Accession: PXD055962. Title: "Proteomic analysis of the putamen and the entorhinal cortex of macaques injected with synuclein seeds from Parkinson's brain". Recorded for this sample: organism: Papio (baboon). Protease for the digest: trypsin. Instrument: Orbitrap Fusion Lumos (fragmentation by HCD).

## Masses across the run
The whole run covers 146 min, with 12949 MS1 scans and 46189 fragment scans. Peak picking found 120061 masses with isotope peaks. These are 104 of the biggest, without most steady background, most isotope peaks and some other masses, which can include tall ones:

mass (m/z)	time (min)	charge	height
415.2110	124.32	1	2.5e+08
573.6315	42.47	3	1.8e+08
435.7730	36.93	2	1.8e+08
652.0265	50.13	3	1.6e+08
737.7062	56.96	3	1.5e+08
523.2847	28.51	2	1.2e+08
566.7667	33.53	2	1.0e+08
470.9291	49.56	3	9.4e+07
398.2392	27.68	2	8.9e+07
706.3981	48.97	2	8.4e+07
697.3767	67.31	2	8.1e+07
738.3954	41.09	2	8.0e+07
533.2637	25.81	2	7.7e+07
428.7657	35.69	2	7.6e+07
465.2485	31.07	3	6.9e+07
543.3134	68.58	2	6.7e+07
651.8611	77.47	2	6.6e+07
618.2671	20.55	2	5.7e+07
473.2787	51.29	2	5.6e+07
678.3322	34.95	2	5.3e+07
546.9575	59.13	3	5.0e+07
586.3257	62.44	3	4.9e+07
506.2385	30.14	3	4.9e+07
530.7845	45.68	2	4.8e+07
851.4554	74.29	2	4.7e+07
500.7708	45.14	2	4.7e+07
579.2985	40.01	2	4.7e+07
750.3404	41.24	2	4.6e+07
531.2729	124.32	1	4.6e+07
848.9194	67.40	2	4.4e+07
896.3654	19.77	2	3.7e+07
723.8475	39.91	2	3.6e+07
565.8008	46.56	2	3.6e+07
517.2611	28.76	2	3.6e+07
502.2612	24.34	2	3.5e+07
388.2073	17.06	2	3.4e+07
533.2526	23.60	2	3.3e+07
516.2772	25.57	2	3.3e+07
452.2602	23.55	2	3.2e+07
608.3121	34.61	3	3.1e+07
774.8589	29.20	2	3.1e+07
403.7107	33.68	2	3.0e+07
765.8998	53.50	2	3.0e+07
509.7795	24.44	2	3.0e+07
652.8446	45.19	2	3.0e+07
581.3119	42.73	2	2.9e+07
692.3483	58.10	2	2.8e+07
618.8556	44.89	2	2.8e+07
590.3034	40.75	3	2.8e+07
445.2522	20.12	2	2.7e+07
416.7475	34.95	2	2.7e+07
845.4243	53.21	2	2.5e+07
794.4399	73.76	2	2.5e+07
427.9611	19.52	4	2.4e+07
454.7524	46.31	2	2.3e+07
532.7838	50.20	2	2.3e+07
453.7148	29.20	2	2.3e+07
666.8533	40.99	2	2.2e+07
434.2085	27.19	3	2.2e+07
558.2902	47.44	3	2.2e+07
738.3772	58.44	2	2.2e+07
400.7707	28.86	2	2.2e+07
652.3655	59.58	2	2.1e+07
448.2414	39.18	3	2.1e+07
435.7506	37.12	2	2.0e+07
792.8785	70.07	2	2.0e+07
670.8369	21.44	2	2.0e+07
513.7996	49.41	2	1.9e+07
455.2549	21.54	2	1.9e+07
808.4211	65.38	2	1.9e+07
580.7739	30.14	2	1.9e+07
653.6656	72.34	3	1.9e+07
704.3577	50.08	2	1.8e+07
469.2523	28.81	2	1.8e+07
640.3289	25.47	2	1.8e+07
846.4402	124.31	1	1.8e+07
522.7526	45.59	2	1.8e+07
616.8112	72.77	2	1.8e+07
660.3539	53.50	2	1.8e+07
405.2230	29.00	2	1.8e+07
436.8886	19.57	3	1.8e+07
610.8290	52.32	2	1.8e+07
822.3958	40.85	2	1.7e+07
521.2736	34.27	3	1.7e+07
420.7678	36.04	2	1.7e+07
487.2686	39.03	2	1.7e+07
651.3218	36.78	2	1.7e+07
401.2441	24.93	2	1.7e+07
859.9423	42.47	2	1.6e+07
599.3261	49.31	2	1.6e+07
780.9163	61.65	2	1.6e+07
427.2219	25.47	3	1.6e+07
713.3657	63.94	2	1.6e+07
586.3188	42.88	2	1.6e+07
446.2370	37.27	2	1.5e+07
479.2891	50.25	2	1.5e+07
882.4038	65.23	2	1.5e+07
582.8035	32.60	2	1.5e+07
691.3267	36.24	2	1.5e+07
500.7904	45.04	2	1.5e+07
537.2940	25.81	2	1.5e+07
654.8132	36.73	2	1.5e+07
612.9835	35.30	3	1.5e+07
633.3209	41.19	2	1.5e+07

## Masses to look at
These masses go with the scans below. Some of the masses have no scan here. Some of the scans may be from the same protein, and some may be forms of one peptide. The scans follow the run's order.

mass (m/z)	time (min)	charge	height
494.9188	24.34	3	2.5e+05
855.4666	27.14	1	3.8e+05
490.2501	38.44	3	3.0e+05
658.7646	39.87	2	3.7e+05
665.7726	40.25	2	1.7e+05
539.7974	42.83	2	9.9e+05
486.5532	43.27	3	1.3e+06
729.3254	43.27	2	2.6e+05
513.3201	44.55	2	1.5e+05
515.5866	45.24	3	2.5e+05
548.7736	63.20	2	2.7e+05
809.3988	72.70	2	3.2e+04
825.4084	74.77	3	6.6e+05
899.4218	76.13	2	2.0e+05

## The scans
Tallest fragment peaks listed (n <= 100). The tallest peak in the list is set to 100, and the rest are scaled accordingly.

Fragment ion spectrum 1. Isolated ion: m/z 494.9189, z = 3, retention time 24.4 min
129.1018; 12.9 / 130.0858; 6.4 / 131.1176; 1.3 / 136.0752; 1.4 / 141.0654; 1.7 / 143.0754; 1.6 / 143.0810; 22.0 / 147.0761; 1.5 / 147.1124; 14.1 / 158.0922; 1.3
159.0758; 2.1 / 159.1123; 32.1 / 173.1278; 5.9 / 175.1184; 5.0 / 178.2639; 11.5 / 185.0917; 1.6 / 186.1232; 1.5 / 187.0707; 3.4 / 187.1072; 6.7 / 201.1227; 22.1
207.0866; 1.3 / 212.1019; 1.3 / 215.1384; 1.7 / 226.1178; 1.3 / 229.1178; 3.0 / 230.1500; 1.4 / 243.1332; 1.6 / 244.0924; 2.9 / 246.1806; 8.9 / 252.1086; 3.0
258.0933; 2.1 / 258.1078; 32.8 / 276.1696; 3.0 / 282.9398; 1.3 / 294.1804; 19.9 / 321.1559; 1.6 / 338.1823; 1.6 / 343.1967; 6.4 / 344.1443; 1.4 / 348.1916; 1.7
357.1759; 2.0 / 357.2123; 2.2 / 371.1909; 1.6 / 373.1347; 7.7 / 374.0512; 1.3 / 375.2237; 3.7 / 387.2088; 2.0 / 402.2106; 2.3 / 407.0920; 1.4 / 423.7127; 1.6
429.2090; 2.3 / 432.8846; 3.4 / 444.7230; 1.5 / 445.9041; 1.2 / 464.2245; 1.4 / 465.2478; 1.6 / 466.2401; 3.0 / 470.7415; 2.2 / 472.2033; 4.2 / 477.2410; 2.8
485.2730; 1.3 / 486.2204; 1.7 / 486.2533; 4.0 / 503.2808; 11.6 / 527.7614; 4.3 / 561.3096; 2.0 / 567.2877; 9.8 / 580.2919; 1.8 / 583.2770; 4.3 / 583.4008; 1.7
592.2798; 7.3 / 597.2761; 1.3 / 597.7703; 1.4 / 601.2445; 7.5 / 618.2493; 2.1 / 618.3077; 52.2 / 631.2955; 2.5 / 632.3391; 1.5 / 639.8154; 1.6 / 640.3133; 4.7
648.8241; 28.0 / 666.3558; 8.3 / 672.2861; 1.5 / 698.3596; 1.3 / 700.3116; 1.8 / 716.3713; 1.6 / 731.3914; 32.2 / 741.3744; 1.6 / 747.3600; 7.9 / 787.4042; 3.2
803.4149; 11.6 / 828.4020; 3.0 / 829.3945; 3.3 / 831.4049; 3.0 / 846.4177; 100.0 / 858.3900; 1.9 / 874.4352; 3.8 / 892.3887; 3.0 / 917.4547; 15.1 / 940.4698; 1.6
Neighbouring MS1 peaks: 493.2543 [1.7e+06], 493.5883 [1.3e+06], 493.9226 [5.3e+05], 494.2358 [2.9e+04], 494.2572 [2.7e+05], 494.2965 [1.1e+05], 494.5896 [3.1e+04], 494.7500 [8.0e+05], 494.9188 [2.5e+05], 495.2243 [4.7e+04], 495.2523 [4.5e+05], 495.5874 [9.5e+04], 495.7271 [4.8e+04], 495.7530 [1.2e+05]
Rank 1: SVLENHHVSAAYR
Confidence in the match: 99%
Alternatives: none close
Ions assigned: imm Y 136.0752, y1-NH3 158.0922, a2 159.1123, y1 175.1184, b2 187.1072, y2-NH3 321.1559, y2 338.1823, y7(2+) 402.2106, y11(3+) 432.8846, y8(2+) 470.7415, y9(2+) 527.7614, y5 567.2877, y10-H2O(2+) 583.2770, y10(2+) 592.2798, y11-H2O(2+) 639.8154, y11-NH3(2+) 640.3133, y11(2+) 648.8241, y6 666.3558, y12(2+) 698.3596, y7 803.4149, y8 940.4698
Likely also present: LQDETNLR (2+), giving b3 357.1759, b4 486.2204, y5 632.3391, y6 747.3600

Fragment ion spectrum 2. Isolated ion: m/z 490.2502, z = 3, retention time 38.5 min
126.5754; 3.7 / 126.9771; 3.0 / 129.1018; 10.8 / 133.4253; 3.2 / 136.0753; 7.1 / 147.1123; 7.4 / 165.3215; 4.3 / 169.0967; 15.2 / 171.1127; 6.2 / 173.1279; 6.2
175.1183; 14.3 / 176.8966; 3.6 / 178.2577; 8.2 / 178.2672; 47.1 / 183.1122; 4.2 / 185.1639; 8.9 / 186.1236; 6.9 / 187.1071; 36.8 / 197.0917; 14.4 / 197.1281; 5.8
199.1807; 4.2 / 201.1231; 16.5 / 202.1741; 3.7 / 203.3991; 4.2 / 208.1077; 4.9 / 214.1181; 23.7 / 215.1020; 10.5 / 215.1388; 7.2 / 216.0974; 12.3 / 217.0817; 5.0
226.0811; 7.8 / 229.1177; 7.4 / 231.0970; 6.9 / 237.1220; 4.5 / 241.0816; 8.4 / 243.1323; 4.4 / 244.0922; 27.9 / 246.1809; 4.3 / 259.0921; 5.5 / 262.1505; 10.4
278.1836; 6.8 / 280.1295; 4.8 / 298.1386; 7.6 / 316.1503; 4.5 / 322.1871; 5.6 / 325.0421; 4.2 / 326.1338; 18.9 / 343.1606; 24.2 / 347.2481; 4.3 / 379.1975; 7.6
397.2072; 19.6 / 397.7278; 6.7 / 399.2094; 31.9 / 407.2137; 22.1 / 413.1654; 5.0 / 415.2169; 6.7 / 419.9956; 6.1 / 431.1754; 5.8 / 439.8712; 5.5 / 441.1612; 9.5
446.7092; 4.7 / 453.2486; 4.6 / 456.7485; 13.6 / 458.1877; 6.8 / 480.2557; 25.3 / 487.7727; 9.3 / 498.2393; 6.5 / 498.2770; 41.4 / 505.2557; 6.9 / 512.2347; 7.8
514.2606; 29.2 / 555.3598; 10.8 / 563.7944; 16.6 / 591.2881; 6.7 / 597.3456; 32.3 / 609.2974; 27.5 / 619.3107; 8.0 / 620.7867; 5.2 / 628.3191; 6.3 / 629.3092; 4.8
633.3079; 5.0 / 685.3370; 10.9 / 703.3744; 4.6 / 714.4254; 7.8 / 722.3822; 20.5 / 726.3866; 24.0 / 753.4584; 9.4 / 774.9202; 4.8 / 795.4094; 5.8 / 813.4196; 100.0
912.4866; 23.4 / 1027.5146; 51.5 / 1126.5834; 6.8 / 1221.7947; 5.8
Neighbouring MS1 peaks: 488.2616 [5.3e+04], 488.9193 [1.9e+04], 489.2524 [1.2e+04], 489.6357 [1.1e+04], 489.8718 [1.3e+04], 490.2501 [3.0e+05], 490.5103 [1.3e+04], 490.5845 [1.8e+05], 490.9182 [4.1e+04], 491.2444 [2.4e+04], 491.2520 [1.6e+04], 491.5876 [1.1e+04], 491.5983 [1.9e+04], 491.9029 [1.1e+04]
Rank 1: VNEVDVSEVVHSR
Confidence in the match: 99%
Alternatives: none close
Ions assigned: int. VS-H2O 169.0967, y1 175.1183, a2 186.1236, int. VS 187.1071, b2-NH3 197.0917, int. EV-CO 201.1231, b2 214.1181, int. VD 215.1020, int. NE-CO 216.0974, int. SE 217.0817, int. NE-H2O 226.0811, int. EV 229.1177, int. NE 244.0922, y2 262.1505, int. VSE-H2O 298.1386, int. VSE 316.1503, b3-NH3 326.1338, b3 343.1606, y3 399.2094, y7(2+) 407.2137, int. VSEV 415.2169, int. DVSE 431.1754, y8(2+) 456.7485, int. NEVD 458.1877, y4 498.2770, y9-H2O(2+) 505.2557, y9(2+) 514.2606, y10(2+) 563.7944, y5 597.3456, y11-H2O(2+) 619.3107, y11(2+) 628.3191, y12(2+) 685.3370, y6 726.3866, y7-H2O 795.4094, y7 813.4196, y8 912.4866, y9 1027.5146, y10 1126.5834

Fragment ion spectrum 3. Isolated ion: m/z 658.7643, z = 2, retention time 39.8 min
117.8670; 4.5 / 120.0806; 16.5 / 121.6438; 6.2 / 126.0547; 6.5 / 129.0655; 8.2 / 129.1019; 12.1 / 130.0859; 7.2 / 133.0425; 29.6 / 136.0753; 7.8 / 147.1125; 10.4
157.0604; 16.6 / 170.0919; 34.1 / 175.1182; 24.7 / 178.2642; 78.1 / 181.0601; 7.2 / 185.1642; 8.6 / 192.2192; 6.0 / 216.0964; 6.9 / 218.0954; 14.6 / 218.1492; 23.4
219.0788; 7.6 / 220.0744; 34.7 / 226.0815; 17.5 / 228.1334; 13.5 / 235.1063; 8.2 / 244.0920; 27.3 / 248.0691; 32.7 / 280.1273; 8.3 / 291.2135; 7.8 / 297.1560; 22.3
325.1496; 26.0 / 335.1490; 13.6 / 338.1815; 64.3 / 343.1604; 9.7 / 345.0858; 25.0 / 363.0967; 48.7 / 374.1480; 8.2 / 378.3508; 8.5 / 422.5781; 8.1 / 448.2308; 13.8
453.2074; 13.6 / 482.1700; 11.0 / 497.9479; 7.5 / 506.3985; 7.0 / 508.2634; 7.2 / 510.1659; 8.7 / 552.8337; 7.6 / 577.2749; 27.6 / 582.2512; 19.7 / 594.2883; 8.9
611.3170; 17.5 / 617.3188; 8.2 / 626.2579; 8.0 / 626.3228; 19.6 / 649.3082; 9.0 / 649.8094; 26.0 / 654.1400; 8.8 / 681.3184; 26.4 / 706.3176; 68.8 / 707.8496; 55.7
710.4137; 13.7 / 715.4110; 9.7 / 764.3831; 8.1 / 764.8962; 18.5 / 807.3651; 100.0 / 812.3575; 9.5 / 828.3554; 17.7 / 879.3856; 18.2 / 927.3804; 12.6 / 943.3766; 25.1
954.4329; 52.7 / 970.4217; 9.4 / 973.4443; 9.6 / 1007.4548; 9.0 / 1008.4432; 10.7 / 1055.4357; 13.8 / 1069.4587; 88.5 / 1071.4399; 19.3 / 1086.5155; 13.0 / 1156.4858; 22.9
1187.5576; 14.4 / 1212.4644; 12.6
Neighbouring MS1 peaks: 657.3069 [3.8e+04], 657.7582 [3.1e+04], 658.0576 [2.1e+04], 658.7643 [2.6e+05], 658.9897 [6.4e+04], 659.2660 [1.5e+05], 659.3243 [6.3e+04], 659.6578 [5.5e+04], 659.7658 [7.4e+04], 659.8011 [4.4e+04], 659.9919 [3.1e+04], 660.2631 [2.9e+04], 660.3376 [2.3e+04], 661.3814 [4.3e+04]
Rank 1: C[Carbamidomethyl]SDFTEEIC[Carbamidomethyl]R
Confidence in the match: 99%
Alternatives: none close
Ions assigned: imm F 120.0806, a1 133.0425, y1 175.1182, a2 220.0744, b2 248.0691, y2 335.1490, b3-H2O 345.0858, b3 363.0967, y3 448.2308, a4 482.1700, b4 510.1659, y4 577.2749, y5 706.3176, y6 807.3651, y7 954.4329, y8 1069.4587, y9 1156.4858
Likely also present: NMQDM[Oxidation]VEDYR (2+), giving y2 338.1815, b3 374.1480, y3 453.2074, y4 582.2512, y5 681.3184, y6 828.3554, y7 943.3766, y8 1071.4399

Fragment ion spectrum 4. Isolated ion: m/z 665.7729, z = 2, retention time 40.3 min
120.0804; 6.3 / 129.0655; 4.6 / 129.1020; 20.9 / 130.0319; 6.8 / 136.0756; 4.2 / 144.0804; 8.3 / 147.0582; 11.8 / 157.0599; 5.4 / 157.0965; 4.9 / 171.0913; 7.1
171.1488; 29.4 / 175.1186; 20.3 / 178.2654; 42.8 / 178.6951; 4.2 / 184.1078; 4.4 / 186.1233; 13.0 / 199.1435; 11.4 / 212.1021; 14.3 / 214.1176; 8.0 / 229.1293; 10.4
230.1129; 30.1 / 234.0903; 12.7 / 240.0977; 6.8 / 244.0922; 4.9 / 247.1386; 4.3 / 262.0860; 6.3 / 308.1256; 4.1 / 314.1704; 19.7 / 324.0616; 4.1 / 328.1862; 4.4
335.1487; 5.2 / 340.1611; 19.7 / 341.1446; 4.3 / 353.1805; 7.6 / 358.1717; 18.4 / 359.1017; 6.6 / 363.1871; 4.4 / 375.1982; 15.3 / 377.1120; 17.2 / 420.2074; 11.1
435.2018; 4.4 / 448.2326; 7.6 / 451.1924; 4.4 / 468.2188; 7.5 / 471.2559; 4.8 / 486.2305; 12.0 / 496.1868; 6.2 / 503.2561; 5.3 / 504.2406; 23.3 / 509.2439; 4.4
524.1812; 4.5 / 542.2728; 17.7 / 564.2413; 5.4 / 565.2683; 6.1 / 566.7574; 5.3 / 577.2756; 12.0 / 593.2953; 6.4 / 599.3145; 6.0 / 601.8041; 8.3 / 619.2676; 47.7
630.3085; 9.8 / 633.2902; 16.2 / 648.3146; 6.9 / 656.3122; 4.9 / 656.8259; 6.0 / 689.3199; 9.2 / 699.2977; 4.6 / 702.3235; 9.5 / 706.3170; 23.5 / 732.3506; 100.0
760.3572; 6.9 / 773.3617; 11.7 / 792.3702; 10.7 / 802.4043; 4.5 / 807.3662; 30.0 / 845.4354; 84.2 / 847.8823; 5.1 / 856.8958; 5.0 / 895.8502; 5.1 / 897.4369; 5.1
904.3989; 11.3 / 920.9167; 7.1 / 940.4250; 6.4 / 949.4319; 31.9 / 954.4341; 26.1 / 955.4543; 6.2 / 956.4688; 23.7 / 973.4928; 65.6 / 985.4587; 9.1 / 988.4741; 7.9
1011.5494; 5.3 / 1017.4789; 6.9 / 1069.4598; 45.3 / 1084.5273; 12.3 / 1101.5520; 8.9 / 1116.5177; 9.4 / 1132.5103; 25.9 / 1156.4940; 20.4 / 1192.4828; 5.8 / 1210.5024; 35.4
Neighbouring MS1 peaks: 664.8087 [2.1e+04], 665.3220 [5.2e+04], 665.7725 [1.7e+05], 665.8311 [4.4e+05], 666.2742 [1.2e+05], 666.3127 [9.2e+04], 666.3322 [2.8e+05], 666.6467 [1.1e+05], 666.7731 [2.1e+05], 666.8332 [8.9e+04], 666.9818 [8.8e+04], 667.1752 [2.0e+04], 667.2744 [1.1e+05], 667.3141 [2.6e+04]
Compared with scan 3, the neutral mass is about 14.02 Da heavier. Recurring here: that scan's y2, y3, y4, y5, y6, y7, y8 and y9. Shifted by that mass: that scan's b2 to 262.0860, b3 to 377.1120, b4 to 524.1812.
Rank 1: C[Propionamide]SDFTEEIC[Carbamidomethyl]R
Confidence in the match: 90%
Alternatives: none close
Ions assigned: imm F 120.0804, a1 147.0582, y1 175.1186, a2 234.0903, b2 262.0860, y2 335.1487, b3-H2O 359.1017, b3 377.1120, y3 448.2326, a4 496.1868, b4 524.1812, y4 577.2756, y5 706.3170, y6 807.3662, y7 954.4341, y8 1069.4598, y9 1156.4940

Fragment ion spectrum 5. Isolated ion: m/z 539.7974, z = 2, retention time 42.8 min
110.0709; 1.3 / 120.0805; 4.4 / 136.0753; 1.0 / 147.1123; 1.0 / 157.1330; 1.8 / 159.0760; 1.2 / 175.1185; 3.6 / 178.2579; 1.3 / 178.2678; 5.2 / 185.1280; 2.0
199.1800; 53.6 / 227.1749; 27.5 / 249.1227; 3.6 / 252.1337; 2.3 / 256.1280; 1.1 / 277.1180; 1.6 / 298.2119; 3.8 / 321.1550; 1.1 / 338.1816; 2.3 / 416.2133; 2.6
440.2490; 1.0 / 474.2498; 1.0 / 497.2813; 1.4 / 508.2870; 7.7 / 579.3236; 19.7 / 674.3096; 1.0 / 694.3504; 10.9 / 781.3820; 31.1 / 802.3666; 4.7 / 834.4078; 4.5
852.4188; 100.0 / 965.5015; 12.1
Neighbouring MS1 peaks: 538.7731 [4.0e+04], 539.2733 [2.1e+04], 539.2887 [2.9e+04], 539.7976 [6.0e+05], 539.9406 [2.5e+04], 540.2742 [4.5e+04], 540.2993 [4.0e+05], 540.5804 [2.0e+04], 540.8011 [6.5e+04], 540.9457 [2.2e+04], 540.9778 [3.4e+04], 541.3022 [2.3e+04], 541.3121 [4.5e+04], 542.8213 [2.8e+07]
Rank 1: LLASDAGLYR
Confidence in the match: 99%
Alternatives: none close
Ions assigned: imm Y 136.0753, int. LA-CO 157.1330, int. AS 159.0760, y1 175.1185, int. LA 185.1280, a2 199.1800, b2 227.1749, b3 298.2119, y2-NH3 321.1550, y2 338.1816, y9-H2O(2+) 474.2498, y4 508.2870, y5 579.3236, y6 694.3504, y7 781.3820, y8-H2O 834.4078, y8 852.4188, y9 965.5015

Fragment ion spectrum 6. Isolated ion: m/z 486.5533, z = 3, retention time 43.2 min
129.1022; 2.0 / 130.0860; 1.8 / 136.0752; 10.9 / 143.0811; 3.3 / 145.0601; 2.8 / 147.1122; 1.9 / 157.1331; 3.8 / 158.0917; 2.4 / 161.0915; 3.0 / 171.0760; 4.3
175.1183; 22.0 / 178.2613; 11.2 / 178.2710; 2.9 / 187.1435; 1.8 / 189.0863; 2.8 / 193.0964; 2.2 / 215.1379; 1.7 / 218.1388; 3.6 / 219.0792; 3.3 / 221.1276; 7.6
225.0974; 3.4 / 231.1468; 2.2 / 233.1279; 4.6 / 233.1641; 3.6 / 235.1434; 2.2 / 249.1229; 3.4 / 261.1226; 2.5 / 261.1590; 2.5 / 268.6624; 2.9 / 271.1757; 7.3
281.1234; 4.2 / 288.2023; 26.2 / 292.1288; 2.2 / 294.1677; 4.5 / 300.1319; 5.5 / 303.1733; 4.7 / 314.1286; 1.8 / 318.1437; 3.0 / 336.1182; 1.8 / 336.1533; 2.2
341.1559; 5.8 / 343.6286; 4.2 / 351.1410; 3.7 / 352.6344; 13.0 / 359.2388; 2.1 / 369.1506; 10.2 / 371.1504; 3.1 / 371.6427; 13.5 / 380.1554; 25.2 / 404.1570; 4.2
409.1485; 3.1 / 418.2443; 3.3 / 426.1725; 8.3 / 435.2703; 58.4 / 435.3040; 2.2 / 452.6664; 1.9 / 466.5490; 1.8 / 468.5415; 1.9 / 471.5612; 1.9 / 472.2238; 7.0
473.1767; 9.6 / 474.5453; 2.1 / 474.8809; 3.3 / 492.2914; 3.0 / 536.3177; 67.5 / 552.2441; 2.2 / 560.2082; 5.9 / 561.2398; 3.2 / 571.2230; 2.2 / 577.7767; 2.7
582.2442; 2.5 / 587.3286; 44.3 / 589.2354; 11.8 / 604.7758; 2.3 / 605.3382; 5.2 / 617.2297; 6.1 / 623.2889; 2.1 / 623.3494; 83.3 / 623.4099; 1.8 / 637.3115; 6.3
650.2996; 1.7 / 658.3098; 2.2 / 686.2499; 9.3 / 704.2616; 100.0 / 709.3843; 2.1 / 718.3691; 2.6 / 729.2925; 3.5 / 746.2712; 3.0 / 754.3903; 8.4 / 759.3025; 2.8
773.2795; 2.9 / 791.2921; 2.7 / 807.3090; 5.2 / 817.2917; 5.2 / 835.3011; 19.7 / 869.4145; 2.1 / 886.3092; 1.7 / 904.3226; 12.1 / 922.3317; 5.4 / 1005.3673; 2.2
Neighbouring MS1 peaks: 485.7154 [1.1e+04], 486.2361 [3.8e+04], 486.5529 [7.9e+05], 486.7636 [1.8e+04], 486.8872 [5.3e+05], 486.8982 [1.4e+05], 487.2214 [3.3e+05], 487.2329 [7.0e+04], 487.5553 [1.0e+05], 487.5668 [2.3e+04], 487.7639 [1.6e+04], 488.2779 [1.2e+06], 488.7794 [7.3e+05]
Rank 1: SGSHGYDMSTFIR
Confidence in the match: 99%
Alternatives: none close
Ions assigned: imm Y 136.0752, b2 145.0601, y1-NH3 158.0917, int. ST-CO 161.0915, int. ST-H2O 171.0760, y1 175.1183, int. ST 189.0863, y3(2+) 218.1388, int. MS 219.0792, int. TF-CO 221.1276, int. SH 225.0974, int. FI-CO 233.1641, int. TF 249.1229, int. FI 261.1590, y4(2+) 268.6624, y2-NH3 271.1757, y2 288.2023, y5-H2O(2+) 303.1733, int. STF-H2O 318.1437, int. GYD 336.1182, int. STF 336.1533, a4 341.1559, b7-H2O(2+) 343.6286, b4-H2O 351.1410, b7(2+) 352.6344, b4 369.1506, b8-H2O(2+) 409.1485, y3-NH3 418.2443, b5 426.1725, y3 435.2703, b9-H2O(2+) 452.6664, int. HGYD 473.1767, y4 536.3177, a6 561.2398, b6-H2O 571.2230, b6 589.2354, y10-H2O(2+) 604.7758, y5-H2O 605.3382, y5 623.3494, b7-H2O 686.2499, b7 704.2616, y6 754.3903, a8 807.3090, b8-H2O 817.2917, b8 835.3011, y7 869.4145, b9-H2O 904.3226, b9 922.3317, b10-H2O 1005.3673

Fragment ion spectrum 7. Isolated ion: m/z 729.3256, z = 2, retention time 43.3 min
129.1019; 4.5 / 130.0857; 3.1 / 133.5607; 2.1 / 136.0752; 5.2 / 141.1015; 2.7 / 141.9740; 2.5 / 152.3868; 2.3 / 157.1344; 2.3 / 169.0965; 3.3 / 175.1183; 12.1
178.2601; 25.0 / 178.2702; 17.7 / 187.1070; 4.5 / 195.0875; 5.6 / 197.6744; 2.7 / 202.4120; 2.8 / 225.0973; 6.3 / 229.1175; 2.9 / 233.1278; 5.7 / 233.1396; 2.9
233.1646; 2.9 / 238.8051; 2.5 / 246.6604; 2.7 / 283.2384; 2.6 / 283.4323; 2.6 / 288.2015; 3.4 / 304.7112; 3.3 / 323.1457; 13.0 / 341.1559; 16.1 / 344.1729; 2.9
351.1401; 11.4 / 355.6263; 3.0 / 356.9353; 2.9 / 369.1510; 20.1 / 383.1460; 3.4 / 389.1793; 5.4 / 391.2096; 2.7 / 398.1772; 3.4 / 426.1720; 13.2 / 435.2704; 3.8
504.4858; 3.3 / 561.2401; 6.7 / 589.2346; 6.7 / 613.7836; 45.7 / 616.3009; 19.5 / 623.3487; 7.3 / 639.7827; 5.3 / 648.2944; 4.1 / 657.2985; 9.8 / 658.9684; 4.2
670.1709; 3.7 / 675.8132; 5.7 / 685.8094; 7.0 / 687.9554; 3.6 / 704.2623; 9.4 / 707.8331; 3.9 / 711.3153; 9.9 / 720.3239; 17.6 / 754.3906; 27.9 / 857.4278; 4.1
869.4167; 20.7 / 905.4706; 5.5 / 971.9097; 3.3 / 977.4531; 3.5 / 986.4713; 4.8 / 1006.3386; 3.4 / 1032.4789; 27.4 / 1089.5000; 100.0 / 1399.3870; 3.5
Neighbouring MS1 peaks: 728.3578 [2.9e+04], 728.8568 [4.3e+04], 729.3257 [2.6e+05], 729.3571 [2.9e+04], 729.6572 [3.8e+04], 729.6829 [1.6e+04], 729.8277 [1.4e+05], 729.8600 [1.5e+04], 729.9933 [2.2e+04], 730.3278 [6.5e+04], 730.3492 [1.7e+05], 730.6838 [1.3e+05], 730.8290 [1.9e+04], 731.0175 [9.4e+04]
Same neutral mass as scan 6, in a different charge state and at about the same time. Recurring here: scan 6's b6, b7, y1, y2, y3, y5, y6 and y7.
Rank 1: SGSHGYDMSTFIR
Confidence in the match: 99%
Alternatives: none close
Ions assigned: imm Y 136.0752, y1 175.1183, int. HG 195.0875, int. SH 225.0973, y2 288.2015, a4 341.1559, b4-H2O 351.1401, b4 369.1510, a5 398.1772, b5 426.1720, y3 435.2704, a6 561.2401, b6 589.2346, y10(2+) 613.7836, y5 623.3487, y11-H2O(2+) 648.2944, y11(2+) 657.2985, y12(2+) 685.8094, b7 704.2623, p-H2O(2+) 720.3239, y6 754.3906, y7 869.4167, y8 1032.4789, y9 1089.5000

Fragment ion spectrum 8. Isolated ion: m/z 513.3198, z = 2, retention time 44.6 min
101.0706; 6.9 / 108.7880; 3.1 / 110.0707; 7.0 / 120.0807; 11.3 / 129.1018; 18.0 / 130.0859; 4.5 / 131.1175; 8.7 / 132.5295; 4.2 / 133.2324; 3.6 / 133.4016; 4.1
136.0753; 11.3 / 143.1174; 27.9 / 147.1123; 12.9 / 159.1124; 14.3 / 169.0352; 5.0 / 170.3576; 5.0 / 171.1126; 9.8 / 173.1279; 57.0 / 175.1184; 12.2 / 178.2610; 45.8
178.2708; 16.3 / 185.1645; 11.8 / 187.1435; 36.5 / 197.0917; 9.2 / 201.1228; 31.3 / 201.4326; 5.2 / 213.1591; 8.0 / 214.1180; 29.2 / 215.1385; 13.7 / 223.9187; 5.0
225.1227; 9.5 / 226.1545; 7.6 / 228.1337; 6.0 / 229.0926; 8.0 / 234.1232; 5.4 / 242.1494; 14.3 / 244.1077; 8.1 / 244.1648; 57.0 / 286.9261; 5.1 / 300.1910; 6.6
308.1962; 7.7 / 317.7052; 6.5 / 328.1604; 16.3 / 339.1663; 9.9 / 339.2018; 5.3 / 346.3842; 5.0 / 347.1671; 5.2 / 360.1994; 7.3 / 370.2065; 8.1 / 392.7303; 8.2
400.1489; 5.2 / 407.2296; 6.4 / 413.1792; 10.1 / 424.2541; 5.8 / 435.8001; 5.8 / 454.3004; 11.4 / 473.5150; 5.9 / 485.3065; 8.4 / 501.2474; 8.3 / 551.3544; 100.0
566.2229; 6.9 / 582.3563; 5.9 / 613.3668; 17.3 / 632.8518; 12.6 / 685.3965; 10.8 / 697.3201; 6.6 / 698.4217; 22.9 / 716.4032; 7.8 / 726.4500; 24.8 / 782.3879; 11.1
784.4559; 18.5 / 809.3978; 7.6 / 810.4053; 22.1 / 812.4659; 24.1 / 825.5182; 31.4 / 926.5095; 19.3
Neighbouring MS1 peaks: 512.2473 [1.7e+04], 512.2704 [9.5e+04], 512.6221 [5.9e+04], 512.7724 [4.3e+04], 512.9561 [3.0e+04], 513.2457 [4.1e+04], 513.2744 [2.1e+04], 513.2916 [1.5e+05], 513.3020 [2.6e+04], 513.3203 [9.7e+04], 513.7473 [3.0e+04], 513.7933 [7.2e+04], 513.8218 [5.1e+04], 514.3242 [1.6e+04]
Rank 1: SIVLQAAVPK
Confidence in the match: 99%
Alternatives: none close
Ions assigned: imm Q 101.0706, y1-H2O 129.1018, y1-NH3 130.0859, y1 147.1123, a2 173.1279, b2 201.1228, y2-H2O 226.1545, int. AAV 242.1494, y2 244.1648, b3 300.1910, int. AAVP 339.2018, int. QAAV 370.2065, y5 485.3065, y6 613.3668, y7 726.4500, y8 825.5182
Likely also present: VNNFPPLPK (2+), giving b2 214.1180, b3 328.1604, y4 454.3004, y5 551.3544, y6 698.4217, y7 812.4659, y8 926.5095

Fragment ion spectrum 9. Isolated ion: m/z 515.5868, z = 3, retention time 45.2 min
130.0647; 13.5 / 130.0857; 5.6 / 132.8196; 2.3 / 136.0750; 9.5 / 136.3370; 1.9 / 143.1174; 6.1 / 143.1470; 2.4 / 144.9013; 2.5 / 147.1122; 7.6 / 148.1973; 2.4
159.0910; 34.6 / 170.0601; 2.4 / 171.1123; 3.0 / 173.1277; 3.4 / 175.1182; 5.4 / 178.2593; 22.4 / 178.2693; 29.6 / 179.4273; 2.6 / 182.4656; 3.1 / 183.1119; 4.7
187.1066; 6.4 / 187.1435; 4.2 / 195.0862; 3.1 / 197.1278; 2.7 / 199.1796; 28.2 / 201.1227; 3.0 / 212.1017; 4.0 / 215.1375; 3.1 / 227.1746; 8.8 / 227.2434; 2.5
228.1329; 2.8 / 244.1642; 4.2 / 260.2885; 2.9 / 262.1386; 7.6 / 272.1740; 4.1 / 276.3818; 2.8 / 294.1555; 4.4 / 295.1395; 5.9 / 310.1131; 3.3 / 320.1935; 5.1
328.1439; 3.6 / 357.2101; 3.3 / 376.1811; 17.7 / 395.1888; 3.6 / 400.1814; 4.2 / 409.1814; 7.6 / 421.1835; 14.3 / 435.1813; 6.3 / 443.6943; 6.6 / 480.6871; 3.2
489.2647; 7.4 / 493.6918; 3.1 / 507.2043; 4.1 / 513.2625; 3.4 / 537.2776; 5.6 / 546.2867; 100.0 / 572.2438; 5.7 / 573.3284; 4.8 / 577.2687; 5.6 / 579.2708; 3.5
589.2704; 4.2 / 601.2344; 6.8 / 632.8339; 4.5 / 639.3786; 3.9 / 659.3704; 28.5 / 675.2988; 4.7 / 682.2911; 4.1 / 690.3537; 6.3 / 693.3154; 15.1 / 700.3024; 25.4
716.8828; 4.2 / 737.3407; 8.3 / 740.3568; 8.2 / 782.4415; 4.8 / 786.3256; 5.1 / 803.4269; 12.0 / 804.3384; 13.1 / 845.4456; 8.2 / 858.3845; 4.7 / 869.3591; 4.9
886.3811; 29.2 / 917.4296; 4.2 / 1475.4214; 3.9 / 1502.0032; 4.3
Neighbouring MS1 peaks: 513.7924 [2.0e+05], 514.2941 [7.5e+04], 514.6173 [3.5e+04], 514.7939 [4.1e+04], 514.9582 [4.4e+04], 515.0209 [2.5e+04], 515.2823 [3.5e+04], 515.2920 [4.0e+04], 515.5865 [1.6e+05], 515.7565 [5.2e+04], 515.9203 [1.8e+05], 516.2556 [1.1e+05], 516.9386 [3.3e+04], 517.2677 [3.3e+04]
Rank 1: VGHDYQWIGLNDK
Confidence in the match: 99%
Alternatives: none close
Ions assigned: y1-NH3 130.0857, imm Y 136.0750, int. IG-CO 143.1174, y1 147.1122, imm W 159.0910, int. IG 171.1123, int. GH 195.0862, int. LN 228.1329, y2 262.1386, b3 294.1555, int. GHD 310.1131, y3 376.1811, int. GLND 400.1814, b4 409.1814, b7-NH3(2+) 435.1813, b7(2+) 443.6943, y4 489.2647, y5 546.2867, b5 572.2438, y6 659.3704, b6-H2O 682.2911, b6 700.3024, y7 845.4456, a7 858.3845, b7-NH3 869.3591, b7 886.3811

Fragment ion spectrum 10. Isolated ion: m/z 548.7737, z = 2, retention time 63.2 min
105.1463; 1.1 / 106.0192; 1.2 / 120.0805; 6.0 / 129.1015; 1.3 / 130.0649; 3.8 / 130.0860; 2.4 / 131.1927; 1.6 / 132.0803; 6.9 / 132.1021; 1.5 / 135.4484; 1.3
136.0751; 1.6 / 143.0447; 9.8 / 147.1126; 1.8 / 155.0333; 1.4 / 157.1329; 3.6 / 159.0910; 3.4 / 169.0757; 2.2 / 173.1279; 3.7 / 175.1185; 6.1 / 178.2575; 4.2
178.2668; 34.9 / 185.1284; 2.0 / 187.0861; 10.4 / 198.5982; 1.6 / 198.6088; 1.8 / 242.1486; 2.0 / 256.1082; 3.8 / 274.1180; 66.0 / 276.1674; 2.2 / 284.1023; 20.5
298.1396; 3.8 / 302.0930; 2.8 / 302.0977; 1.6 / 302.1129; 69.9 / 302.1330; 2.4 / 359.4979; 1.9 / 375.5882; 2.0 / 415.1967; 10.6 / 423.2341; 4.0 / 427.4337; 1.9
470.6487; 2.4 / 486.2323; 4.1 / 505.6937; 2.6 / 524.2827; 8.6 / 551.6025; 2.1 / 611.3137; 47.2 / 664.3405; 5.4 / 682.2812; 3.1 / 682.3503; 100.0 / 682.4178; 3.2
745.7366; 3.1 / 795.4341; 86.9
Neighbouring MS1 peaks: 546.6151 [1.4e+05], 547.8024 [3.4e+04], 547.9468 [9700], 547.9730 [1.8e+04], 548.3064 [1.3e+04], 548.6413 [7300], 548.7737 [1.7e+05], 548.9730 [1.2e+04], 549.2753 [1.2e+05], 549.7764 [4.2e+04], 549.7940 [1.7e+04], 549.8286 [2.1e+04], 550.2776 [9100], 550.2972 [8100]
Rank 1: DWLASTFTR
Confidence in the match: 99%
Alternatives: none close
Ions assigned: imm F 120.0805, int. LA-CO 157.1329, imm W 159.0910, y1 175.1185, int. LA 185.1284, a2 274.1180, y2 276.1674, b2-H2O 284.1023, b2 302.1129, b3 415.1967, y3 423.2341, b4 486.2323, y4 524.2827, y5 611.3137, y6-H2O 664.3405, y6 682.3503, y7 795.4341

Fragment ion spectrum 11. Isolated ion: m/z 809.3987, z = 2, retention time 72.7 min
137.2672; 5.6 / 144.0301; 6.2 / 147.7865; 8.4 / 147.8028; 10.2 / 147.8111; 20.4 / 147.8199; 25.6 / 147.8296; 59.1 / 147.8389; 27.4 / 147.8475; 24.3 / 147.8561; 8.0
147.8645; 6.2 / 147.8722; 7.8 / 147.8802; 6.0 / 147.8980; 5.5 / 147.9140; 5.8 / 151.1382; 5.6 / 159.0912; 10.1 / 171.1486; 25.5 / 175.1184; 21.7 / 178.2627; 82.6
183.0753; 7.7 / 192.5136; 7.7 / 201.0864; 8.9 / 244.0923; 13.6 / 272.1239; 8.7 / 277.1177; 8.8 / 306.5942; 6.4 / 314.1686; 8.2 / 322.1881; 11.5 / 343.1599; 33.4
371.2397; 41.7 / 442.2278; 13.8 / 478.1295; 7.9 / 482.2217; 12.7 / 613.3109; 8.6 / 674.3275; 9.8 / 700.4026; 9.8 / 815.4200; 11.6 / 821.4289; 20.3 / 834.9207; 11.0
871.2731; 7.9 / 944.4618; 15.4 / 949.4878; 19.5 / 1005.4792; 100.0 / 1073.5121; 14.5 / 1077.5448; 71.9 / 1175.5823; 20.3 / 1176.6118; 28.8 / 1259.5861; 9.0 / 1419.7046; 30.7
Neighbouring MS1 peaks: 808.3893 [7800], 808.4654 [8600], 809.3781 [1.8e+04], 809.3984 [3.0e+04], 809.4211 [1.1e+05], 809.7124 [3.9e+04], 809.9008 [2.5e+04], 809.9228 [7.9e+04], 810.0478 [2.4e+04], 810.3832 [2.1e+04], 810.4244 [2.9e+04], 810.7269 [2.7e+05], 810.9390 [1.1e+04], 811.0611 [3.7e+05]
Rank 1: unidentified

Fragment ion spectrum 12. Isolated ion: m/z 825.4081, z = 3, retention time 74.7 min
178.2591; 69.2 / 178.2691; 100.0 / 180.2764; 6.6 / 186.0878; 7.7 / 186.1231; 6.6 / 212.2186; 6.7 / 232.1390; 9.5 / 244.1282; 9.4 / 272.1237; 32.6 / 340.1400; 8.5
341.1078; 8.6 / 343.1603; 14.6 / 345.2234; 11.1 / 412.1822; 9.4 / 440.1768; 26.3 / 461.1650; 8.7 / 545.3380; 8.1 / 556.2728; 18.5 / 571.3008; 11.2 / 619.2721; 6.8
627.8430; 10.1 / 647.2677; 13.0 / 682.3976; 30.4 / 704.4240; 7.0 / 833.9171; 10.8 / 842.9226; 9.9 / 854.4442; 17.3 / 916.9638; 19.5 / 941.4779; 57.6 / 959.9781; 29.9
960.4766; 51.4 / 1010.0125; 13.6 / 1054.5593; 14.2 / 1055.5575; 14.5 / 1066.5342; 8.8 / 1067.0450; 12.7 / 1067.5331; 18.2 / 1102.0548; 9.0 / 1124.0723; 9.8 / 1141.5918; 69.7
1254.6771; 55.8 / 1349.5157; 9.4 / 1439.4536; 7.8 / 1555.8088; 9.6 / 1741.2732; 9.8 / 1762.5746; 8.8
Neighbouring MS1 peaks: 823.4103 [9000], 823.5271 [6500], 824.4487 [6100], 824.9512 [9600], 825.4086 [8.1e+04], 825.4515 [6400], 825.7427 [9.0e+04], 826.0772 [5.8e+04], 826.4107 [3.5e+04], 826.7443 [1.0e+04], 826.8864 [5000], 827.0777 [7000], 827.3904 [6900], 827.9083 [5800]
Rank 1: DGVANVSFEDSVISLSGDHSIIGR
Confidence in the match: 99%
Alternatives: none close
Ions assigned: int. AN 186.0878, y2 232.1390, a3 244.1282, b3 272.1237, b4 343.1603, y3 345.2234, b5-NH3 440.1768, y5 545.3380, b6 556.2728, y11(2+) 571.3008, y12(2+) 627.8430, y6 682.3976, y16-H2O(2+) 833.9171, y16(2+) 842.9226, y8 854.4442, y9 941.4779, y18(2+) 959.9781, y18(2+) iso1 960.4766, y10 1054.5593, y10 iso1 1055.5575, y20(2+) 1066.5342, y20(2+) iso1 1067.0450, y21(2+) 1102.0548, y11 1141.5918, y12 1254.6771, y15 1555.8088

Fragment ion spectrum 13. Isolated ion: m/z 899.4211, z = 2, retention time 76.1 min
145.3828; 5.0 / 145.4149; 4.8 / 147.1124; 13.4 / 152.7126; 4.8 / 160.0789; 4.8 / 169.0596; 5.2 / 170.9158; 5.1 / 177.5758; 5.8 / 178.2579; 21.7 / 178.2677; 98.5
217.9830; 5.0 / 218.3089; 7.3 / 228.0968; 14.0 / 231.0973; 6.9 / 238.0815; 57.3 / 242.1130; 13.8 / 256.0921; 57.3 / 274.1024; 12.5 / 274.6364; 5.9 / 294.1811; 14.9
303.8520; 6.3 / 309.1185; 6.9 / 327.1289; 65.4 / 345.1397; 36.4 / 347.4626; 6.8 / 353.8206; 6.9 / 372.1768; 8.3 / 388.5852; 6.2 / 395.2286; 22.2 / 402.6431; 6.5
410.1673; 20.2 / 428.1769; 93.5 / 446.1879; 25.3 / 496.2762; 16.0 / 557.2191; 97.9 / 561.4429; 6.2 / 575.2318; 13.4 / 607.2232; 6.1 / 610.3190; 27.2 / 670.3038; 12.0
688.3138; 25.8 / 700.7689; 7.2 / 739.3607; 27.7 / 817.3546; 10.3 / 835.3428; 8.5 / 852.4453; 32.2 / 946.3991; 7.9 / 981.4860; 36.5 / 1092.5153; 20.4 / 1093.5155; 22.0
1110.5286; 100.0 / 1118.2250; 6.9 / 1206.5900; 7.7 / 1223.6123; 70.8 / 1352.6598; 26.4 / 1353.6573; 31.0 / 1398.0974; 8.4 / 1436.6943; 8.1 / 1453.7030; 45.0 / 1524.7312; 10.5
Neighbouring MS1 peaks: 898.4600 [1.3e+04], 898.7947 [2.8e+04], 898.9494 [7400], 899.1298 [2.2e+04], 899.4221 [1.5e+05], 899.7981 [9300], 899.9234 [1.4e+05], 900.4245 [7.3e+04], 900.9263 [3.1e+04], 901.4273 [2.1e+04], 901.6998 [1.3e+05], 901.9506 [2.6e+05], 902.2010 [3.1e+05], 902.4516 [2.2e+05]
Rank 1: [Acetyl]-GSSATEIEELENTTFK
Confidence in the match: 99%
Alternatives: none close
Ions assigned: y1 147.1124, b2-H2O 169.0596, int. TE 231.0973, b3-H2O 256.0921, b3 274.1024, y2 294.1811, b4-H2O 327.1289, b4 345.1397, int. EIE 372.1768, y3 395.2286, b5-H2O 428.1769, b5 446.1879, y4 496.2762, b6-H2O 557.2191, b6 575.2318, y5 610.3190, b7-H2O 670.3038, b7 688.3138, y6 739.3607, b8 817.3546, y7 852.4453, b9 946.3991, y8 981.4860, y9-H2O 1092.5153, y9-H2O iso1 1093.5155, y9 1110.5286, y10-NH3 1206.5900, y10 1223.6123, y11 1352.6598, y11 iso1 1353.6573, y12 1453.7030, y13 1524.7312

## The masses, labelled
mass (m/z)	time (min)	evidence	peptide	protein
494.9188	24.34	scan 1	SVLENHHVSAAYR	PDE1A
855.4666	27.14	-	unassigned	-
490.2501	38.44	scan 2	VNEVDVSEVVHSR	DLG3
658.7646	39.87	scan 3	C[Carbamidomethyl]SDFTEEIC[Carbamidomethyl]R	IDH3A
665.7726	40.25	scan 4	C[Propionamide]SDFTEEIC[Carbamidomethyl]R	IDH3A
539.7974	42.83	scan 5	LLASDAGLYR	VCAN
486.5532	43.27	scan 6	SGSHGYDMSTFIR	SNAP91
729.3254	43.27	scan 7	SGSHGYDMSTFIR	SNAP91
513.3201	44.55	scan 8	SIVLQAAVPK	GGA3
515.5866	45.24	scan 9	VGHDYQWIGLNDK	VCAN
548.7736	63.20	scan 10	DWLASTFTR	PDE1A
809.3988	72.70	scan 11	unassigned	-
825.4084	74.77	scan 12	DGVANVSFEDSVISLSGDHSIIGR	SOD1
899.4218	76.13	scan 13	[Acetyl]-GSSATEIEELENTTFK	PDE1A

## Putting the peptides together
- Scans 1, 10 and 13: 3 peptides of Phosphodiesterase (PDE1A, A0A2I3N850, Papio anubis). These scans cover residues 2-17, 95-103 and 286-298 of its 545 residues.
- Scans 5 and 9: 2 peptides of Versican core protein (VCAN, A0A2I3M813, Papio anubis). These scans cover residues 120-129 and 3216-3228 of its 3393 residues.